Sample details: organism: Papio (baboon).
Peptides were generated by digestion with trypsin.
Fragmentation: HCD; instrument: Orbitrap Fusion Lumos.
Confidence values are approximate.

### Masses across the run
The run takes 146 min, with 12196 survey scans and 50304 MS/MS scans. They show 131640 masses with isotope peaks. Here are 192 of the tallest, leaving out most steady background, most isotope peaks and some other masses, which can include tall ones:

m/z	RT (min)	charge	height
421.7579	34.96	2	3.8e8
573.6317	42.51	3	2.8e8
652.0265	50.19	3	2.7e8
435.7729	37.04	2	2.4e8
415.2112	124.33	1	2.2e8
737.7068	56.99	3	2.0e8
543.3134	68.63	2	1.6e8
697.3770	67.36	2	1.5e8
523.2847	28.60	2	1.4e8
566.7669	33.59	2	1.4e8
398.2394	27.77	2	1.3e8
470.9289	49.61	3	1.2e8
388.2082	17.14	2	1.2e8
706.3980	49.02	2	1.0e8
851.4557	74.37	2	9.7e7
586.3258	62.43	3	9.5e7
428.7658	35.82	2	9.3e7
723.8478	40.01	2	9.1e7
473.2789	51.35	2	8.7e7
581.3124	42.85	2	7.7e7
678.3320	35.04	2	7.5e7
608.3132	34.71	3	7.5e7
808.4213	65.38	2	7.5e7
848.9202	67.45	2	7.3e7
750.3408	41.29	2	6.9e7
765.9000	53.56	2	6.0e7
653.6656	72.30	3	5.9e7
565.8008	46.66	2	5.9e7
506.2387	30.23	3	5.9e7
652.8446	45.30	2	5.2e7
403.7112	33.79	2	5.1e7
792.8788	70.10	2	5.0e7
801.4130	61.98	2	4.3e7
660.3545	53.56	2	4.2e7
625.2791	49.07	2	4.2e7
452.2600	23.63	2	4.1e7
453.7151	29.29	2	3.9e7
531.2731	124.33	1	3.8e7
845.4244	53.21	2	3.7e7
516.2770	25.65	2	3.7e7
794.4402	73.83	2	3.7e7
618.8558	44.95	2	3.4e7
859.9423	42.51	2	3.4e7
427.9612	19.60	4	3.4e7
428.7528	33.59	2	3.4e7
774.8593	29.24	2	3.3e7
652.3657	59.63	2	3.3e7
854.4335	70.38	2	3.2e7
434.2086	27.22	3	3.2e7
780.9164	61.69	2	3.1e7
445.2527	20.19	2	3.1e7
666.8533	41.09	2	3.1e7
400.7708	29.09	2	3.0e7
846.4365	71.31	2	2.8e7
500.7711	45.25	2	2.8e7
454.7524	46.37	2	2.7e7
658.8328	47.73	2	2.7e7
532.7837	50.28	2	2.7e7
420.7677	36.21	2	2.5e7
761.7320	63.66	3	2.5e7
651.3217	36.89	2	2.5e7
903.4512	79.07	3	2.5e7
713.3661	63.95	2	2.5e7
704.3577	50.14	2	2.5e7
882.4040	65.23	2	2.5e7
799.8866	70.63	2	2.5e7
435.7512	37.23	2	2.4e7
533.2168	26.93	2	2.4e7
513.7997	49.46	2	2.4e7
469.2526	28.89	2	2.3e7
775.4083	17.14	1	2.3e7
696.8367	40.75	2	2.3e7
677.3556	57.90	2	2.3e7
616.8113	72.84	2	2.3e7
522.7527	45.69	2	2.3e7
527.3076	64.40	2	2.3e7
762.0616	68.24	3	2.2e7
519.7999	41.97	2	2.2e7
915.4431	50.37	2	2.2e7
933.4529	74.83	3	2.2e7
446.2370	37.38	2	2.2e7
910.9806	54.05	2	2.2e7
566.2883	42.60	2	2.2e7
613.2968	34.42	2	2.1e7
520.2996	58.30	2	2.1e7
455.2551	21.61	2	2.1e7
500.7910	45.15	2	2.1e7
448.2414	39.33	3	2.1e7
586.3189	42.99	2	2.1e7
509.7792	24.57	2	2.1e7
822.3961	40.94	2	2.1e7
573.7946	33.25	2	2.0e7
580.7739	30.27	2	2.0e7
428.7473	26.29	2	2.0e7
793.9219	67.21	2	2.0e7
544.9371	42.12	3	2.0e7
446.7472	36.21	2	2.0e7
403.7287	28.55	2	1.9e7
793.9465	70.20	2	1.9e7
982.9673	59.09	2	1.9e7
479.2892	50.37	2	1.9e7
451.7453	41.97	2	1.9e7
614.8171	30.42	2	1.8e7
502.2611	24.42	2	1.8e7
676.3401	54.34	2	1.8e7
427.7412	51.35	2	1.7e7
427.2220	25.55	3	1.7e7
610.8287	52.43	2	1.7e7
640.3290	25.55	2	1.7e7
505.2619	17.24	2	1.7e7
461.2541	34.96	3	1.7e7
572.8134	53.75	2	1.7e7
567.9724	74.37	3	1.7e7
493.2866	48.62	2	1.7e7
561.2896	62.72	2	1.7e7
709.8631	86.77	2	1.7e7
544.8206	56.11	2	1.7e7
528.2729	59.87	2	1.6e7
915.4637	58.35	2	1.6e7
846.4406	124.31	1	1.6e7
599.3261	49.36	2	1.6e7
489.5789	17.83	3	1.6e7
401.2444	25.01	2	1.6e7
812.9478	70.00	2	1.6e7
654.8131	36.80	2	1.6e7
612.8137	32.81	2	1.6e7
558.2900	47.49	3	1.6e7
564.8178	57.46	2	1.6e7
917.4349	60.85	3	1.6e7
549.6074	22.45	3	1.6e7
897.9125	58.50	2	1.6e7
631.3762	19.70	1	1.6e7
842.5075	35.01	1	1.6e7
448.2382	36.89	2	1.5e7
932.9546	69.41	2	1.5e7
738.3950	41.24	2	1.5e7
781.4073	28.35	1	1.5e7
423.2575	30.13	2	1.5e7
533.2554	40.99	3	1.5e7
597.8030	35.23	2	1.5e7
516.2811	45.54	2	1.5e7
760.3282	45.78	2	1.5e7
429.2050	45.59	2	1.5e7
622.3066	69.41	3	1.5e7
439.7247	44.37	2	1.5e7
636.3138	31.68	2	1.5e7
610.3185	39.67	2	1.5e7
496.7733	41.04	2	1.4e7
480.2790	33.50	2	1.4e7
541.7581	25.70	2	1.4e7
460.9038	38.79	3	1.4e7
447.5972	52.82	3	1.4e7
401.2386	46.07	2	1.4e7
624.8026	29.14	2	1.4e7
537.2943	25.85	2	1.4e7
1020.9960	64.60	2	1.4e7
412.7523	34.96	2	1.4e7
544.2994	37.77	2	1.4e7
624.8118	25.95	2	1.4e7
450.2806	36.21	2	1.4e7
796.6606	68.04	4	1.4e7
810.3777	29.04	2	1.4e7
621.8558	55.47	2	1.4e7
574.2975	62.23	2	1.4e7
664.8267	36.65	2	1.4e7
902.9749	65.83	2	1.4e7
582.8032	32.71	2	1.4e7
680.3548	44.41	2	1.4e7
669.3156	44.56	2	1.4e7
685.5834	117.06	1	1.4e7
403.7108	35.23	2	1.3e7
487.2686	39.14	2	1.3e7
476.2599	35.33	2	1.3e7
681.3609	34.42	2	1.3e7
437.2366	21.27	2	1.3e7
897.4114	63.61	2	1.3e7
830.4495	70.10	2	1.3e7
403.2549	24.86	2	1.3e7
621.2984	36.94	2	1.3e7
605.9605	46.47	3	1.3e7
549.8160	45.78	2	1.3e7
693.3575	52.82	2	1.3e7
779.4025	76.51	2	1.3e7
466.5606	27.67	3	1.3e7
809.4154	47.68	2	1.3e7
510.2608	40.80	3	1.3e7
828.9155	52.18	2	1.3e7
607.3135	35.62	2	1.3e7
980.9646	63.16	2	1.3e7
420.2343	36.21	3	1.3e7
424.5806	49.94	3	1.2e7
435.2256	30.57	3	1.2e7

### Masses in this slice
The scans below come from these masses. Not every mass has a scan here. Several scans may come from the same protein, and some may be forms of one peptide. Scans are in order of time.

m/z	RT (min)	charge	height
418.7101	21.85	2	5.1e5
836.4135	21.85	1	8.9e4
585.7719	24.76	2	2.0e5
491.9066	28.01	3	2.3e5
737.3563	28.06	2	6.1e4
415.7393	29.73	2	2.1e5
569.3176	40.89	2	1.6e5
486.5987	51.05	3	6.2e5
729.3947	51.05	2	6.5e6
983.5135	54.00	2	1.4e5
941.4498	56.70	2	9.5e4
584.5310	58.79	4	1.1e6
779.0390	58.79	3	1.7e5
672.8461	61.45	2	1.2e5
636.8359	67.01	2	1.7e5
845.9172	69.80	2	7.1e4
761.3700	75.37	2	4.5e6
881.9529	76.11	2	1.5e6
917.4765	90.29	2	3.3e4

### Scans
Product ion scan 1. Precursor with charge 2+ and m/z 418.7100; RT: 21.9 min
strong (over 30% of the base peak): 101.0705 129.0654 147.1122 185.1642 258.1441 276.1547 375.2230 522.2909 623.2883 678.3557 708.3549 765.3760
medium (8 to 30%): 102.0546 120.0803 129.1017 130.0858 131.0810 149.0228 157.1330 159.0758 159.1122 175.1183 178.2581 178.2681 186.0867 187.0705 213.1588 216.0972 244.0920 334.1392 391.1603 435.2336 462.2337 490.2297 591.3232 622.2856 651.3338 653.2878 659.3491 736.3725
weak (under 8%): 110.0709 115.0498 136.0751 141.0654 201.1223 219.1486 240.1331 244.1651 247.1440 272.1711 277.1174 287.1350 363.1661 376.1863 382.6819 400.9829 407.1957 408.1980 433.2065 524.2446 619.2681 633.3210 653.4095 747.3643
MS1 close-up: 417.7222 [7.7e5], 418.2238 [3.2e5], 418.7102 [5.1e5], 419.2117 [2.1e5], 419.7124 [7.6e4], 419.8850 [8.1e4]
Interpreted peaks: [(101.0705, "a2"), (102.0546, "imm. E"), (115.0498, "int(GG)"), (120.0803, "imm. F"), (129.0654, "b2"), (129.1017, "y1-H2O"), (130.0858, "y1-NH3"), (147.1122, "y1"), (159.0758, "int(GE-CO)"), (186.0867, "b3"), (187.0705, "int(GE)"), (219.1486, "int(FV-CO)"), (244.0920, "int(GGE)"), (247.1440, "int(FV)"), (258.1441, "y2-H2O"), (276.1547, "y2"), (277.1174, "int(EF)"), (334.1392, "int(GEF)"), (375.2230, "y3"), (376.1863, "int(EFV)"), (391.1603, "int(GGEF)"), (433.2065, "int(GEFV)"), (522.2909, "y4"), (633.3210, "y5-H2O"), (651.3338, "y5"), (708.3549, "y6"), (747.3643, "y7-H2O"), (765.3760, "y7")]
First choice: AGGEFVEK - 99%
Protein: 3-hydroxyacyl-CoA dehydrogenase (HADH, A0A096NRE4, Papio anubis)

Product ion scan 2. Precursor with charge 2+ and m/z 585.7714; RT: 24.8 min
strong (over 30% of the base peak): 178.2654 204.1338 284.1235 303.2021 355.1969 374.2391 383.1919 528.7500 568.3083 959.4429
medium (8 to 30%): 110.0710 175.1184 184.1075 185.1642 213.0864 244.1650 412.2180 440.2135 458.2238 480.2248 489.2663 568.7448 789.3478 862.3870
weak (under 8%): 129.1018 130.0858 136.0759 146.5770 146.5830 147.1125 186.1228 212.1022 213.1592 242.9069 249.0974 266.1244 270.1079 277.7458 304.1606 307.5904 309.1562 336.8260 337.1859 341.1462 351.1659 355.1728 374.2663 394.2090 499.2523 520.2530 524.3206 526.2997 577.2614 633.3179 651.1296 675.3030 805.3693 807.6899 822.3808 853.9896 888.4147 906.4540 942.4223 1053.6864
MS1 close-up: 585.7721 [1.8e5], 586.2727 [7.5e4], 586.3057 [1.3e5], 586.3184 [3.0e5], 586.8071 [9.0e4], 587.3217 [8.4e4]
Interpreted peaks: [(175.1184, "y1"), (184.1075, "a2"), (212.1022, "b2"), (304.1606, "y2"), (309.1562, "b3"), (480.2248, "y9++"), (528.7500, "y10++"), (577.2614, "precursor-NH3++"), (633.3179, "y5"), (805.3693, "y7"), (862.3870, "y8"), (942.4223, "y9-NH3"), (959.4429, "y9")]
First choice: NPPGGDSLEER - 99%
Protein: Cell cycle control protein 50A (TMEM30A, A0A096NYP1, Papio anubis)

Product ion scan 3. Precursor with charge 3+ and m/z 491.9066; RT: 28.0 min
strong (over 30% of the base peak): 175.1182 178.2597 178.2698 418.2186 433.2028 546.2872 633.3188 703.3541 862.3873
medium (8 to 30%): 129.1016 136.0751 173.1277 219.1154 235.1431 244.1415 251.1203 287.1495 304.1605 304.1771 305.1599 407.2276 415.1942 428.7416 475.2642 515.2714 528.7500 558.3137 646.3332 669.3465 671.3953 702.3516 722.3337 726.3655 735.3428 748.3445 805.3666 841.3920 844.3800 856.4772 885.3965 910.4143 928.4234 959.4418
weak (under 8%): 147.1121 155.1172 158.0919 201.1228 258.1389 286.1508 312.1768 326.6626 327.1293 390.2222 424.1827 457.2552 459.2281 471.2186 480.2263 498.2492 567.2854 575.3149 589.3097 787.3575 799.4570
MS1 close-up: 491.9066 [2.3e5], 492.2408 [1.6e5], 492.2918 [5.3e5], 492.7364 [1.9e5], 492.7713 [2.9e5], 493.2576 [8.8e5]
Relative to scan 2, the neutral mass is about 303.17 Da heavier. Shared peaks include that scan's y1, y2, y5, y7, y8, y9, y9++ and y10++. Moved by the same mass: scan 2's b2 to 515.2714 (b4 here).
Interpreted peaks: [(158.0919, "y1-NH3"), (173.1277, "int(SL-CO)"), (175.1182, "y1"), (201.1228, "int(SL)"), (258.1389, "b4++"), (286.1508, "y2-H2O"), (287.1495, "b2-NH3"), (304.1605, "y2"), (304.1771, "b2"), (326.6626, "b6-NH3++"), (327.1293, "int(PGGD)"), (390.2222, "a3"), (415.1942, "y3-H2O"), (418.2186, "b3"), (424.1827, "int(PPGGD)"), (433.2028, "y3"), (471.2186, "y9-H2O++"), (480.2263, "y9++"), (498.2492, "b4-NH3"), (515.2714, "b4"), (528.7500, "y10++"), (546.2872, "y4"), (633.3188, "y5"), (669.3465, "b6"), (726.3655, "b7"), (748.3445, "y6"), (787.3575, "y7-H2O"), (805.3666, "y7"), (841.3920, "b8"), (844.3800, "y8-H2O"), (862.3873, "y8"), (910.4143, "b9-H2O"), (928.4234, "b9"), (959.4418, "y9")]
First choice: FRNPPGGDSLEER - 99%
Protein: Cell cycle control protein 50A (TMEM30A, A0A096NYP1, Papio anubis)

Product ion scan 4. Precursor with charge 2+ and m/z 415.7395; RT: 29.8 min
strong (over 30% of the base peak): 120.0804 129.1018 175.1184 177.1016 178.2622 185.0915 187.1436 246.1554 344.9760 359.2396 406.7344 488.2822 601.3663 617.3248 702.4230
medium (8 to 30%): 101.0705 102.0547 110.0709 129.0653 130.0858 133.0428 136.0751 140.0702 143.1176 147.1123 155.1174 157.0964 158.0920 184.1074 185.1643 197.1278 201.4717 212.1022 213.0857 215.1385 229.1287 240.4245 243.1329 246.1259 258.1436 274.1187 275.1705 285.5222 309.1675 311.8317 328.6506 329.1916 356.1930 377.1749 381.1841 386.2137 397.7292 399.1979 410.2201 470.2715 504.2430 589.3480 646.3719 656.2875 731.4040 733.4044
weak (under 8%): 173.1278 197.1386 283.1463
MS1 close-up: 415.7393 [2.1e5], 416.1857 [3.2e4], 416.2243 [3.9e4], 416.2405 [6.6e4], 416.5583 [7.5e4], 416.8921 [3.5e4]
Interpreted peaks: [(101.0705, "a1"), (102.0547, "imm. E"), (158.0920, "y1-NH3"), (175.1184, "y1"), (212.1022, "b2-H2O"), (213.0857, "b2-NH3"), (229.1287, "y2-NH3"), (246.1554, "y2"), (359.2396, "y3"), (406.7344, "precursor-H2O++"), (470.2715, "y4-H2O"), (488.2822, "y4"), (601.3663, "y5")]
First choice: QTLEIAR - 50% or QTLELAR - 50%
These differ only by I and L, which have the same mass.
Protein: Ubiquilin 2 (UBQLN2, A0A096N9W1, Papio anubis)

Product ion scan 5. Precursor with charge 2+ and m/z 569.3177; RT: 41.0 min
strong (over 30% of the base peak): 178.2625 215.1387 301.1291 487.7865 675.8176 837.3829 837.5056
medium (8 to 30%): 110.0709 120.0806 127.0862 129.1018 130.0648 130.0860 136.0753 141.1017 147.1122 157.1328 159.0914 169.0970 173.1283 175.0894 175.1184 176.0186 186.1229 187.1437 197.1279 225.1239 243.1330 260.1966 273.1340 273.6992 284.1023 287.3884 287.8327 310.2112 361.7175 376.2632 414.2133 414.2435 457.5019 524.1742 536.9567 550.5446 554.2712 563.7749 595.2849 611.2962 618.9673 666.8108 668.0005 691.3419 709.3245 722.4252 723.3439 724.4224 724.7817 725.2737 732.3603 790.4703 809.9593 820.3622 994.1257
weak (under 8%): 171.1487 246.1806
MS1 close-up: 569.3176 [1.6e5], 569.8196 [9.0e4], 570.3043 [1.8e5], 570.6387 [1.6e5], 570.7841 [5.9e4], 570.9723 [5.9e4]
Interpreted peaks: [(110.0709, "imm. H"), (129.1018, "y1-H2O"), (130.0860, "y1-NH3"), (136.0753, "imm. Y"), (147.1122, "y1"), (260.1966, "y2"), (273.1340, "a2"), (301.1291, "b2"), (414.2133, "b3"), (487.7865, "y8++"), (724.4224, "y6"), (837.5056, "y7")]
First choice: YHLYSTILK - 99%
Protein: Dipeptidyl peptidase like 10 (DPP10, A0A2I3N9R2, Papio anubis)

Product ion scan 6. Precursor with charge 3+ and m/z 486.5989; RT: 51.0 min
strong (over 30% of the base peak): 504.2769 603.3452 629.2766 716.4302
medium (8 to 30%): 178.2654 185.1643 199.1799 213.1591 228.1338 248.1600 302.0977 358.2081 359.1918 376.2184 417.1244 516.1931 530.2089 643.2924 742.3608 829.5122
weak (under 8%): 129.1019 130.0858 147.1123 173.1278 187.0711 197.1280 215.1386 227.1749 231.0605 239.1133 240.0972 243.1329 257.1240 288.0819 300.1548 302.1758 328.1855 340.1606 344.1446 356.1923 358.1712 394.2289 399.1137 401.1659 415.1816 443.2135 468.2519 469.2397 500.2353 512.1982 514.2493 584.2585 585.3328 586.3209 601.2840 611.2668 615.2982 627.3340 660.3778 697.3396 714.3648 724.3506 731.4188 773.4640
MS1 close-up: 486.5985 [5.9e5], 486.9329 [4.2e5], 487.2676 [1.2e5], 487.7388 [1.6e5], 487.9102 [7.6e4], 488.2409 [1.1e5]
Interpreted peaks: [(129.1019, "y1-H2O"), (130.0858, "y1-NH3"), (147.1123, "y1"), (185.1643, "a2"), (187.0711, "int(GE)"), (199.1799, "int(LL-CO)"), (213.1591, "b2"), (215.1386, "int(EL-CO)"), (227.1749, "int(LL)"), (228.1338, "int(VQ)"), (231.0605, "int(DD)"), (243.1329, "int(EL)"), (248.1600, "y2"), (257.1240, "int(QQ)"), (288.0819, "int(DDG)"), (300.1548, "int(GEL)"), (302.0977, "int(DGE)"), (302.1758, "y5++"), (328.1855, "b3"), (340.1606, "int(QQT-H2O)"), (344.1446, "int(LDD)"), (356.1923, "int(VQQ)"), (358.1712, "int(QQT)"), (358.2081, "y3-H2O"), (359.1918, "y3-NH3"), (376.2184, "y3"), (401.1659, "int(LDDG)"), (415.1816, "int(DGEL)"), (417.1244, "int(DDGE)"), (443.2135, "b4"), (500.2353, "b5"), (504.2769, "y4"), (585.3328, "y5-H2O"), (586.3209, "y5-NH3"), (601.2840, "a6"), (603.3452, "y5"), (611.2668, "b6-H2O"), (629.2766, "b6"), (714.3648, "a7"), (716.4302, "y6"), (724.3506, "b7-H2O"), (742.3608, "b7"), (829.5122, "y7")]
First choice: VLDDGELLVQQTK - 99%
Protein: Vesicle-fusing ATPase (NSF, A0A096P679, Papio anubis)

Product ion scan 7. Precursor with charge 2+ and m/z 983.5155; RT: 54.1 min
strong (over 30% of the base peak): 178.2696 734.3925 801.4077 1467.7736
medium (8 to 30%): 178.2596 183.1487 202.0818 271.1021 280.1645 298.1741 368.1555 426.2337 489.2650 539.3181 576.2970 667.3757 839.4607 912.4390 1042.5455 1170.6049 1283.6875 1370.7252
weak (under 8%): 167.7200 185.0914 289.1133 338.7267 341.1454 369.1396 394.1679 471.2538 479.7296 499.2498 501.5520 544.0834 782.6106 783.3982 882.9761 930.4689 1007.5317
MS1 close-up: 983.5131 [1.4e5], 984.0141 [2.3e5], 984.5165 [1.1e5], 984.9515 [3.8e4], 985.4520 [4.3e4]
Interpreted peaks: [(185.0914, "int(SP)"), (202.0818, "b2"), (271.1021, "b3-H2O"), (280.1645, "int(SPL-H2O)"), (289.1133, "b3"), (298.1741, "int(SPL)"), (368.1555, "b4-H2O"), (369.1396, "b4-NH3"), (426.2337, "int(PSIQ)"), (471.2538, "y5-H2O"), (489.2650, "y5"), (499.2498, "b5"), (539.3181, "int(PSIQL)"), (576.2970, "y6"), (667.3757, "int(PSIQLQ)"), (734.3925, "y14++"), (783.3982, "y8-H2O"), (801.4077, "y8"), (839.4607, "y16++"), (882.9761, "y17++"), (912.4390, "y9-NH3"), (1042.5455, "y10"), (1170.6049, "y11"), (1283.6875, "y12"), (1370.7252, "y13"), (1467.7736, "y14")]
First choice: SNSPLPSIQLQPQSPSASK - 99%
Protein: Protocadherin 1 (PCDH1, A0A2I3M111, Papio anubis)

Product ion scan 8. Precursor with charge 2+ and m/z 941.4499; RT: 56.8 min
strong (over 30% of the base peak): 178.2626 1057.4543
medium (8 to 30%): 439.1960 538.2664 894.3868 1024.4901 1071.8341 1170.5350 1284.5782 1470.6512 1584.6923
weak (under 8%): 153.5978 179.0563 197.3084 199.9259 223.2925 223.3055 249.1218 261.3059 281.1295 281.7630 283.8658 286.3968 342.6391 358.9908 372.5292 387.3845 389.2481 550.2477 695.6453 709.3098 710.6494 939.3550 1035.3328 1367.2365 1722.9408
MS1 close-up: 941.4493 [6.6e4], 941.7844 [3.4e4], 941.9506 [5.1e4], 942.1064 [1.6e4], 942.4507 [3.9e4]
Interpreted peaks: [(389.2481, "y3"), (709.3098, "y5"), (894.3868, "y7"), (1057.4543, "y8"), (1170.5350, "y9"), (1284.5782, "y10"), (1584.6923, "y13")]
First choice: LALDGQNIYNAC[+57.0215]C[+57.0215]TLR - 90%
Protein: Polypyrimidine tract-binding protein 2 (PTBP2, A0A2I3LK42, Papio anubis)

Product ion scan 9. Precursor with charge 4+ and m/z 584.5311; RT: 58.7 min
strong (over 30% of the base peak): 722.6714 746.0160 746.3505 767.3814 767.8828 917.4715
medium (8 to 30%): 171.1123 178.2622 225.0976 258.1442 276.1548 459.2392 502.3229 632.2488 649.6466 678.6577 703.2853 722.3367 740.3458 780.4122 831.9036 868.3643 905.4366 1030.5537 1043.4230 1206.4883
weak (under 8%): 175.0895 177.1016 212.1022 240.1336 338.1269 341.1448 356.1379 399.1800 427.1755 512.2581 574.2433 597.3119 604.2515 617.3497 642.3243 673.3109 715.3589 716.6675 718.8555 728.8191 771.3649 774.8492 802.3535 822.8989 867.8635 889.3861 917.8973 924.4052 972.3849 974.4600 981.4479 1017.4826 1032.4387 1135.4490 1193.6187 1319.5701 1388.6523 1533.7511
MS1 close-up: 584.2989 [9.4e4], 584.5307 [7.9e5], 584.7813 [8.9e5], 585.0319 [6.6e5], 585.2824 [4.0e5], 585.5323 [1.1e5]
Interpreted peaks: [(171.1123, "b2"), (212.1022, "int(PN)"), (225.0976, "int(SH)"), (258.1442, "y2-H2O"), (276.1548, "y2"), (338.1269, "int(MSH-H2O)"), (341.1448, "int(EPN)"), (356.1379, "int(MSH)"), (427.1755, "int(AMSH)"), (459.2392, "y7++"), (502.3229, "y4"), (597.3119, "y9++"), (617.3497, "y5"), (649.6466, "y15+++"), (673.3109, "b6"), (678.6577, "y16+++"), (718.8555, "y11++"), (722.3367, "y17+++"), (722.6714, "y17+++ isotope"), (746.0160, "y18+++"), (746.3505, "y18+++ isotope"), (767.3814, "y12++"), (767.8828, "y12++ isotope"), (780.4122, "y6"), (802.3535, "b7"), (822.8989, "y13-H2O++"), (831.9036, "y13++"), (905.4366, "y14++"), (917.4715, "y7"), (1017.4826, "y16++"), (1030.5537, "y8"), (1193.6187, "y9"), (1533.7511, "y12")]
First choice: VAMSHFEPNEYIHYDLLEK - 99%
Protein: Aconitate hydratase, mitochondrial (ACO2, A0A096NKA9, Papio anubis)

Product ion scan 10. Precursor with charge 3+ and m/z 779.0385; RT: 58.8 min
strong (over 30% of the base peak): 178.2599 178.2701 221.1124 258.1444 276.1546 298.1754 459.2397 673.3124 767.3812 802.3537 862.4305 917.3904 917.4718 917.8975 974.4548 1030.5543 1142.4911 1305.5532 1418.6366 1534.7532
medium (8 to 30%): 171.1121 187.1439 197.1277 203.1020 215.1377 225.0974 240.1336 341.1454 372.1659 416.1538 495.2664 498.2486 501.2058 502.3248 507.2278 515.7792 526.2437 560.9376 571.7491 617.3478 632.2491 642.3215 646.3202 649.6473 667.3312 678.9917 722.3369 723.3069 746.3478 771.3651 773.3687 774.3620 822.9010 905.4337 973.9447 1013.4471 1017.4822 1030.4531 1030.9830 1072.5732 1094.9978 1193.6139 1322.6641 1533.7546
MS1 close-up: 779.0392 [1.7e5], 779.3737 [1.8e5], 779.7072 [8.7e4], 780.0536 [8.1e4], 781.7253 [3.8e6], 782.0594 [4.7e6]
The same neutral mass as scan 9, in a different charge state and at about the same time. Recurring here: scan 9's y7++, y8, y9, y12, y12++, y14++, y16++ and y17+++.
Interpreted peaks: [(171.1121, "b2"), (225.0974, "int(SH)"), (258.1444, "y2-H2O"), (276.1546, "y2"), (341.1454, "int(EPN)"), (372.1659, "int(SHF)"), (416.1538, "int(HYD)"), (459.2397, "y7++"), (498.2486, "a5"), (501.2058, "int(SHFE)"), (502.3248, "y4"), (507.2278, "b9++"), (515.7792, "y8++"), (526.2437, "b5"), (571.7491, "b10++"), (617.3478, "y5"), (673.3124, "b6"), (722.3369, "y17+++"), (767.3812, "y12++"), (773.3687, "precursor-NH3+++"), (774.3620, "a7"), (802.3537, "b7"), (822.9010, "y13-H2O++"), (905.4337, "y14++"), (917.3904, "b15++"), (917.4718, "y7"), (917.8975, "b15++ isotope"), (973.9447, "b16++"), (974.4548, "b16++ isotope"), (1013.4471, "b9"), (1017.4822, "y16++"), (1030.5543, "y8"), (1094.9978, "b18++"), (1142.4911, "b10"), (1193.6139, "y9"), (1305.5532, "b11"), (1322.6641, "y10"), (1418.6366, "b12"), (1533.7546, "y12"), (1534.7532, "y12 isotope")]
First choice: VAMSHFEPNEYIHYDLLEK - 99%
Protein: Aconitate hydratase, mitochondrial (ACO2, A0A096NKA9, Papio anubis)

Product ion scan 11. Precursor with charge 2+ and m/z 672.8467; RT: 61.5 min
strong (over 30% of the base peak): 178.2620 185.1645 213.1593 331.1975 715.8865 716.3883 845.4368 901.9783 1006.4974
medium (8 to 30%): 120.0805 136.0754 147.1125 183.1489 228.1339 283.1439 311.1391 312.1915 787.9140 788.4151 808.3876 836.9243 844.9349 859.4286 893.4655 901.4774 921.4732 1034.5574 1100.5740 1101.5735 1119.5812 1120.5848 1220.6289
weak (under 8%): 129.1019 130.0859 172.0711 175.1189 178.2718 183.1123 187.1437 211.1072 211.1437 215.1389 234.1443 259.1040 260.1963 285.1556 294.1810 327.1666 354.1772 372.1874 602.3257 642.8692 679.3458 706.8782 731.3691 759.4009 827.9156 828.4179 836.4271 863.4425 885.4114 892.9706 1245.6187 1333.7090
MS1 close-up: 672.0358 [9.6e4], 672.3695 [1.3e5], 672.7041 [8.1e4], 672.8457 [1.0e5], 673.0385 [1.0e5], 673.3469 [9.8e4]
Interpreted peaks: [(120.0805, "imm. F"), (129.1019, "y1-H2O"), (130.0859, "y1-NH3"), (136.0754, "imm. Y"), (147.1125, "y1"), (260.1963, "y2"), (283.1439, "a2"), (311.1391, "b2"), (679.3458, "y6"), (808.3876, "y7"), (921.4732, "y8"), (1034.5574, "y9")]
First choice: YFILESNSMLK - 99%
Protein: Dipeptidyl peptidase like 10 (DPP10, A0A2I3N9R2, Papio anubis)
Likely co-fragmented peptide: LVINGSPITIFQERDPSK, 3+, precursor 672.04. Ions: b2 213.1593, y2 234.1443, y3 331.1975, y5 602.3257, y6 731.3691, y7 859.4286, y8 1006.4974, y9 1119.5812, y10 1220.6289, y11 1333.7090

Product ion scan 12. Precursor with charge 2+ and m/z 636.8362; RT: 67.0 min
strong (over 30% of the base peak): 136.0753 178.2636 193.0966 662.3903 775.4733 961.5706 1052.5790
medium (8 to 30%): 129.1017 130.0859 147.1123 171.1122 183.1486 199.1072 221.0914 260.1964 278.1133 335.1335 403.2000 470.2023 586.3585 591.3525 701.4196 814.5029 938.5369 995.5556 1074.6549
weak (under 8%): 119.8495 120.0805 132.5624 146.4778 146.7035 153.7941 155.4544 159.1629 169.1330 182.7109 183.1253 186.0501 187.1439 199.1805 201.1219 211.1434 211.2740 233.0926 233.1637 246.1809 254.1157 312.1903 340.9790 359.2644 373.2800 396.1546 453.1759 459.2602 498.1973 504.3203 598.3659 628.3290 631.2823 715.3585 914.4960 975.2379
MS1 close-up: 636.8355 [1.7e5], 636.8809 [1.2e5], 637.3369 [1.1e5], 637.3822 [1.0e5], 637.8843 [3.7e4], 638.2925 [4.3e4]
Interpreted peaks: [(129.1017, "y1-H2O"), (130.0859, "y1-NH3"), (136.0753, "imm. Y"), (147.1123, "y1"), (193.0966, "a2"), (221.0914, "b2"), (260.1964, "y2"), (278.1133, "b3"), (335.1335, "b4"), (373.2800, "y3"), (403.2000, "int(IASM)"), (470.2023, "a5"), (498.1973, "b5"), (504.3203, "y4"), (591.3525, "y5"), (662.3903, "y6"), (775.4733, "y7"), (938.5369, "y8"), (995.5556, "y9"), (1052.5790, "y10")]
First choice: GYGGYIASMILK - 99%
Protein: Dipeptidyl peptidase like 10 (DPP10, A0A2I3N9R2, Papio anubis)

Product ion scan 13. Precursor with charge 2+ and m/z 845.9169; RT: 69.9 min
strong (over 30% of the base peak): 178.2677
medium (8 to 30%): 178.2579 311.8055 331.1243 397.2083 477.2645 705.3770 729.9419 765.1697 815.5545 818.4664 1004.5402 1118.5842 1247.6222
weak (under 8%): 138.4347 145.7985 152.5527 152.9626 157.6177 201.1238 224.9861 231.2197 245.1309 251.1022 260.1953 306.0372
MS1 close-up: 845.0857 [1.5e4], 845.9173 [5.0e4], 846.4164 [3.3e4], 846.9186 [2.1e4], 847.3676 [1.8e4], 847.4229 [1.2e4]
Interpreted peaks: [(331.1243, "b3"), (477.2645, "y5"), (705.3770, "y7"), (818.4664, "y8"), (1004.5402, "y9"), (1118.5842, "y10"), (1247.6222, "y11")]
First choice: SENLENWLDISSGVK - 99%
Protein: Plexin-C1 (PLXNC1, A0A096MUA0, Papio anubis)

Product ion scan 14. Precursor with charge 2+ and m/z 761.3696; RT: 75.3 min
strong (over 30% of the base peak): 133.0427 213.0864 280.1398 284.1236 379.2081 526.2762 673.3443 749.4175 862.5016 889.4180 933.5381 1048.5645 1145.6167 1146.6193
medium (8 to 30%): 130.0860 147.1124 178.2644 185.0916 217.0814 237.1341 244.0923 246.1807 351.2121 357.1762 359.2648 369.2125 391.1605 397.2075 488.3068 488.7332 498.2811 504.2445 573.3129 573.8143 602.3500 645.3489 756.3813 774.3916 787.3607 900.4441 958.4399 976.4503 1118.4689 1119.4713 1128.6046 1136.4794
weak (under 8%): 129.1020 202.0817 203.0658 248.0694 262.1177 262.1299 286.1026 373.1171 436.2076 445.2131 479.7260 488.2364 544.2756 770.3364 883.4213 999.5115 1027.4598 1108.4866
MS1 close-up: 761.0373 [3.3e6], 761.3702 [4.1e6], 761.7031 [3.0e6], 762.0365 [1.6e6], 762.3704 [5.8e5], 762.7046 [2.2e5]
Interpreted peaks: -
First choice: unknown
Part of the spectrum fits: AAHVFFTDSC[+57.0215]PDALFNELVK, 3+, precursor 761.04. Ions: y1 147.1124, y2 246.1807, b3 280.1398, y3 359.2648, b4 379.2081, y4 488.3068, b5 526.2762, y5 602.3500, b6 673.3443, y6 749.4175, b7 774.3916, y7 862.5016, b8 889.4180, y8 933.5381, b9 976.4503, y9 1048.5645, b10 1136.4794, y10 1145.6167

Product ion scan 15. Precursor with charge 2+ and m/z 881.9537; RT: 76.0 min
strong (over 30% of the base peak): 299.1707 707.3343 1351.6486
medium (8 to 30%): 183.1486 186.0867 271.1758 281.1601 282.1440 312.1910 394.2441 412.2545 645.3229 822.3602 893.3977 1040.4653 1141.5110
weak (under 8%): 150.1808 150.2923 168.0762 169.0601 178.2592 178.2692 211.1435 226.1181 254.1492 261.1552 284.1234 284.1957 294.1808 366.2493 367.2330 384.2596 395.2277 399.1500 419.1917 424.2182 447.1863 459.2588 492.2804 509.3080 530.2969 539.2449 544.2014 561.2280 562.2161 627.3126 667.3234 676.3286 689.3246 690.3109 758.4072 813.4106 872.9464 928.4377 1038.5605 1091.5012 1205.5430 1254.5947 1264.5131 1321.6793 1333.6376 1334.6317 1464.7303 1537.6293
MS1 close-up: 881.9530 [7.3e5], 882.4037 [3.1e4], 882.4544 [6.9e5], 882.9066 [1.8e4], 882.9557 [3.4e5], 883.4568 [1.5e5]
Interpreted peaks: [(168.0762, "b2-H2O"), (169.0601, "b2-NH3"), (183.1486, "int(LP-CO)"), (186.0867, "b2"), (211.1435, "int(LP)"), (261.1552, "y2"), (271.1758, "a3"), (281.1601, "b3-H2O"), (282.1440, "b3-NH3"), (284.1234, "int(ADP)"), (284.1957, "int(GLL)"), (294.1808, "int(PLT-H2O)"), (299.1707, "b3"), (312.1910, "int(PLT)"), (384.2596, "a4"), (394.2441, "b4-H2O"), (395.2277, "b4-NH3"), (399.1500, "int(DPAD)"), (412.2545, "b4"), (424.2182, "y3"), (447.1863, "int(PADY)"), (459.2588, "int(PLTF)"), (492.2804, "b5-NH3"), (509.3080, "b5"), (530.2969, "int(PLTFA)"), (539.2449, "y4"), (561.2280, "int(PADYN)"), (645.3229, "int(PLTFAD)"), (667.3234, "y12-H2O++"), (676.3286, "y12++"), (689.3246, "y6-H2O"), (690.3109, "y6-NH3"), (707.3343, "y6"), (822.3602, "y7"), (872.9464, "precursor-H2O++"), (893.3977, "y8"), (1038.5605, "b10-H2O"), (1040.4653, "y9"), (1141.5110, "y10"), (1254.5947, "y11"), (1321.6793, "b13-H2O"), (1333.6376, "y12-H2O"), (1334.6317, "y12-NH3"), (1351.6486, "y12"), (1464.7303, "y13")]
First choice: QGLLPLTFADPADYNK - 99%
Protein: Aconitate hydratase, mitochondrial (ACO2, A0A096NKA9, Papio anubis)

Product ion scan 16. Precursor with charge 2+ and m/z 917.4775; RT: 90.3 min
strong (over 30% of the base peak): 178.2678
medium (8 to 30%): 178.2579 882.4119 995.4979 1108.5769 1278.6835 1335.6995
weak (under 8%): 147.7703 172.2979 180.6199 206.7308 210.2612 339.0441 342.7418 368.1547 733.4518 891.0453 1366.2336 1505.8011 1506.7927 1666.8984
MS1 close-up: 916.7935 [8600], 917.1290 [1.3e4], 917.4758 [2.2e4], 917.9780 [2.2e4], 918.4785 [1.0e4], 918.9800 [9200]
Interpreted peaks: [(368.1547, "b5-H2O"), (882.4119, "y7"), (995.4979, "y8"), (1108.5769, "y9"), (1278.6835, "y11"), (1335.6995, "y12"), (1505.8011, "y14"), (1506.7927, "y14 isotope")]
First choice: EGAAGLGGLLLTGWTFDR - 90%
Protein: Plexin-C1 (PLXNC1, A0A096MUA0, Papio anubis)

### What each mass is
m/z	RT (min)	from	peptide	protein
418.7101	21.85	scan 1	AGGEFVEK	HADH
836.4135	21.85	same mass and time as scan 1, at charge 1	AGGEFVEK	HADH
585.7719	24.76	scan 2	NPPGGDSLEER	TMEM30A
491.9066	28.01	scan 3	FRNPPGGDSLEER	TMEM30A
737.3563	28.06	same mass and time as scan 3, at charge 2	FRNPPGGDSLEER	TMEM30A
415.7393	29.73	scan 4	QTLEIAR (I or L uncertain)	UBQLN2
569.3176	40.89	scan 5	YHLYSTILK	DPP10
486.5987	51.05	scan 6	VLDDGELLVQQTK	NSF
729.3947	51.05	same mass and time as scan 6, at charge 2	VLDDGELLVQQTK	NSF
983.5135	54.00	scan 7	SNSPLPSIQLQPQSPSASK	PCDH1
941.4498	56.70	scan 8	LALDGQNIYNAC[+57.0215]C[+57.0215]TLR	PTBP2
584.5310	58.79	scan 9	VAMSHFEPNEYIHYDLLEK	ACO2
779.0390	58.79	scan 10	VAMSHFEPNEYIHYDLLEK	ACO2
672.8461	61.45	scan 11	YFILESNSMLK	DPP10
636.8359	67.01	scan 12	GYGGYIASMILK	DPP10
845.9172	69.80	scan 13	SENLENWLDISSGVK	PLXNC1
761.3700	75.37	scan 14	unknown	-
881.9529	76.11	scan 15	QGLLPLTFADPADYNK	ACO2
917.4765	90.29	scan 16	EGAAGLGGLLLTGWTFDR	PLXNC1

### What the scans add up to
- Scans 2 and 3: 2 peptides of Cell cycle control protein 50A (TMEM30A, A0A096NYP1, Papio anubis). These scans cover residues 319-331 of its 466 residues.
- Scans 5, 11 and 12: 3 peptides of Dipeptidyl peptidase like 10 (DPP10, A0A2I3N9R2, Papio anubis). These scans cover residues 516-526, 655-666 and 771-779 of its 800 residues.
- Scans 9, 10 and 15: 2 peptides of Aconitate hydratase, mitochondrial (ACO2, A0A096NKA9, Papio anubis). These scans cover residues 78-96 and 748-763 of its 826 residues.
- Scans 13 and 16: 2 peptides of Plexin-C1 (PLXNC1, A0A096MUA0, Papio anubis). These scans cover residues 114-131 and 490-504 of its 1568 residues.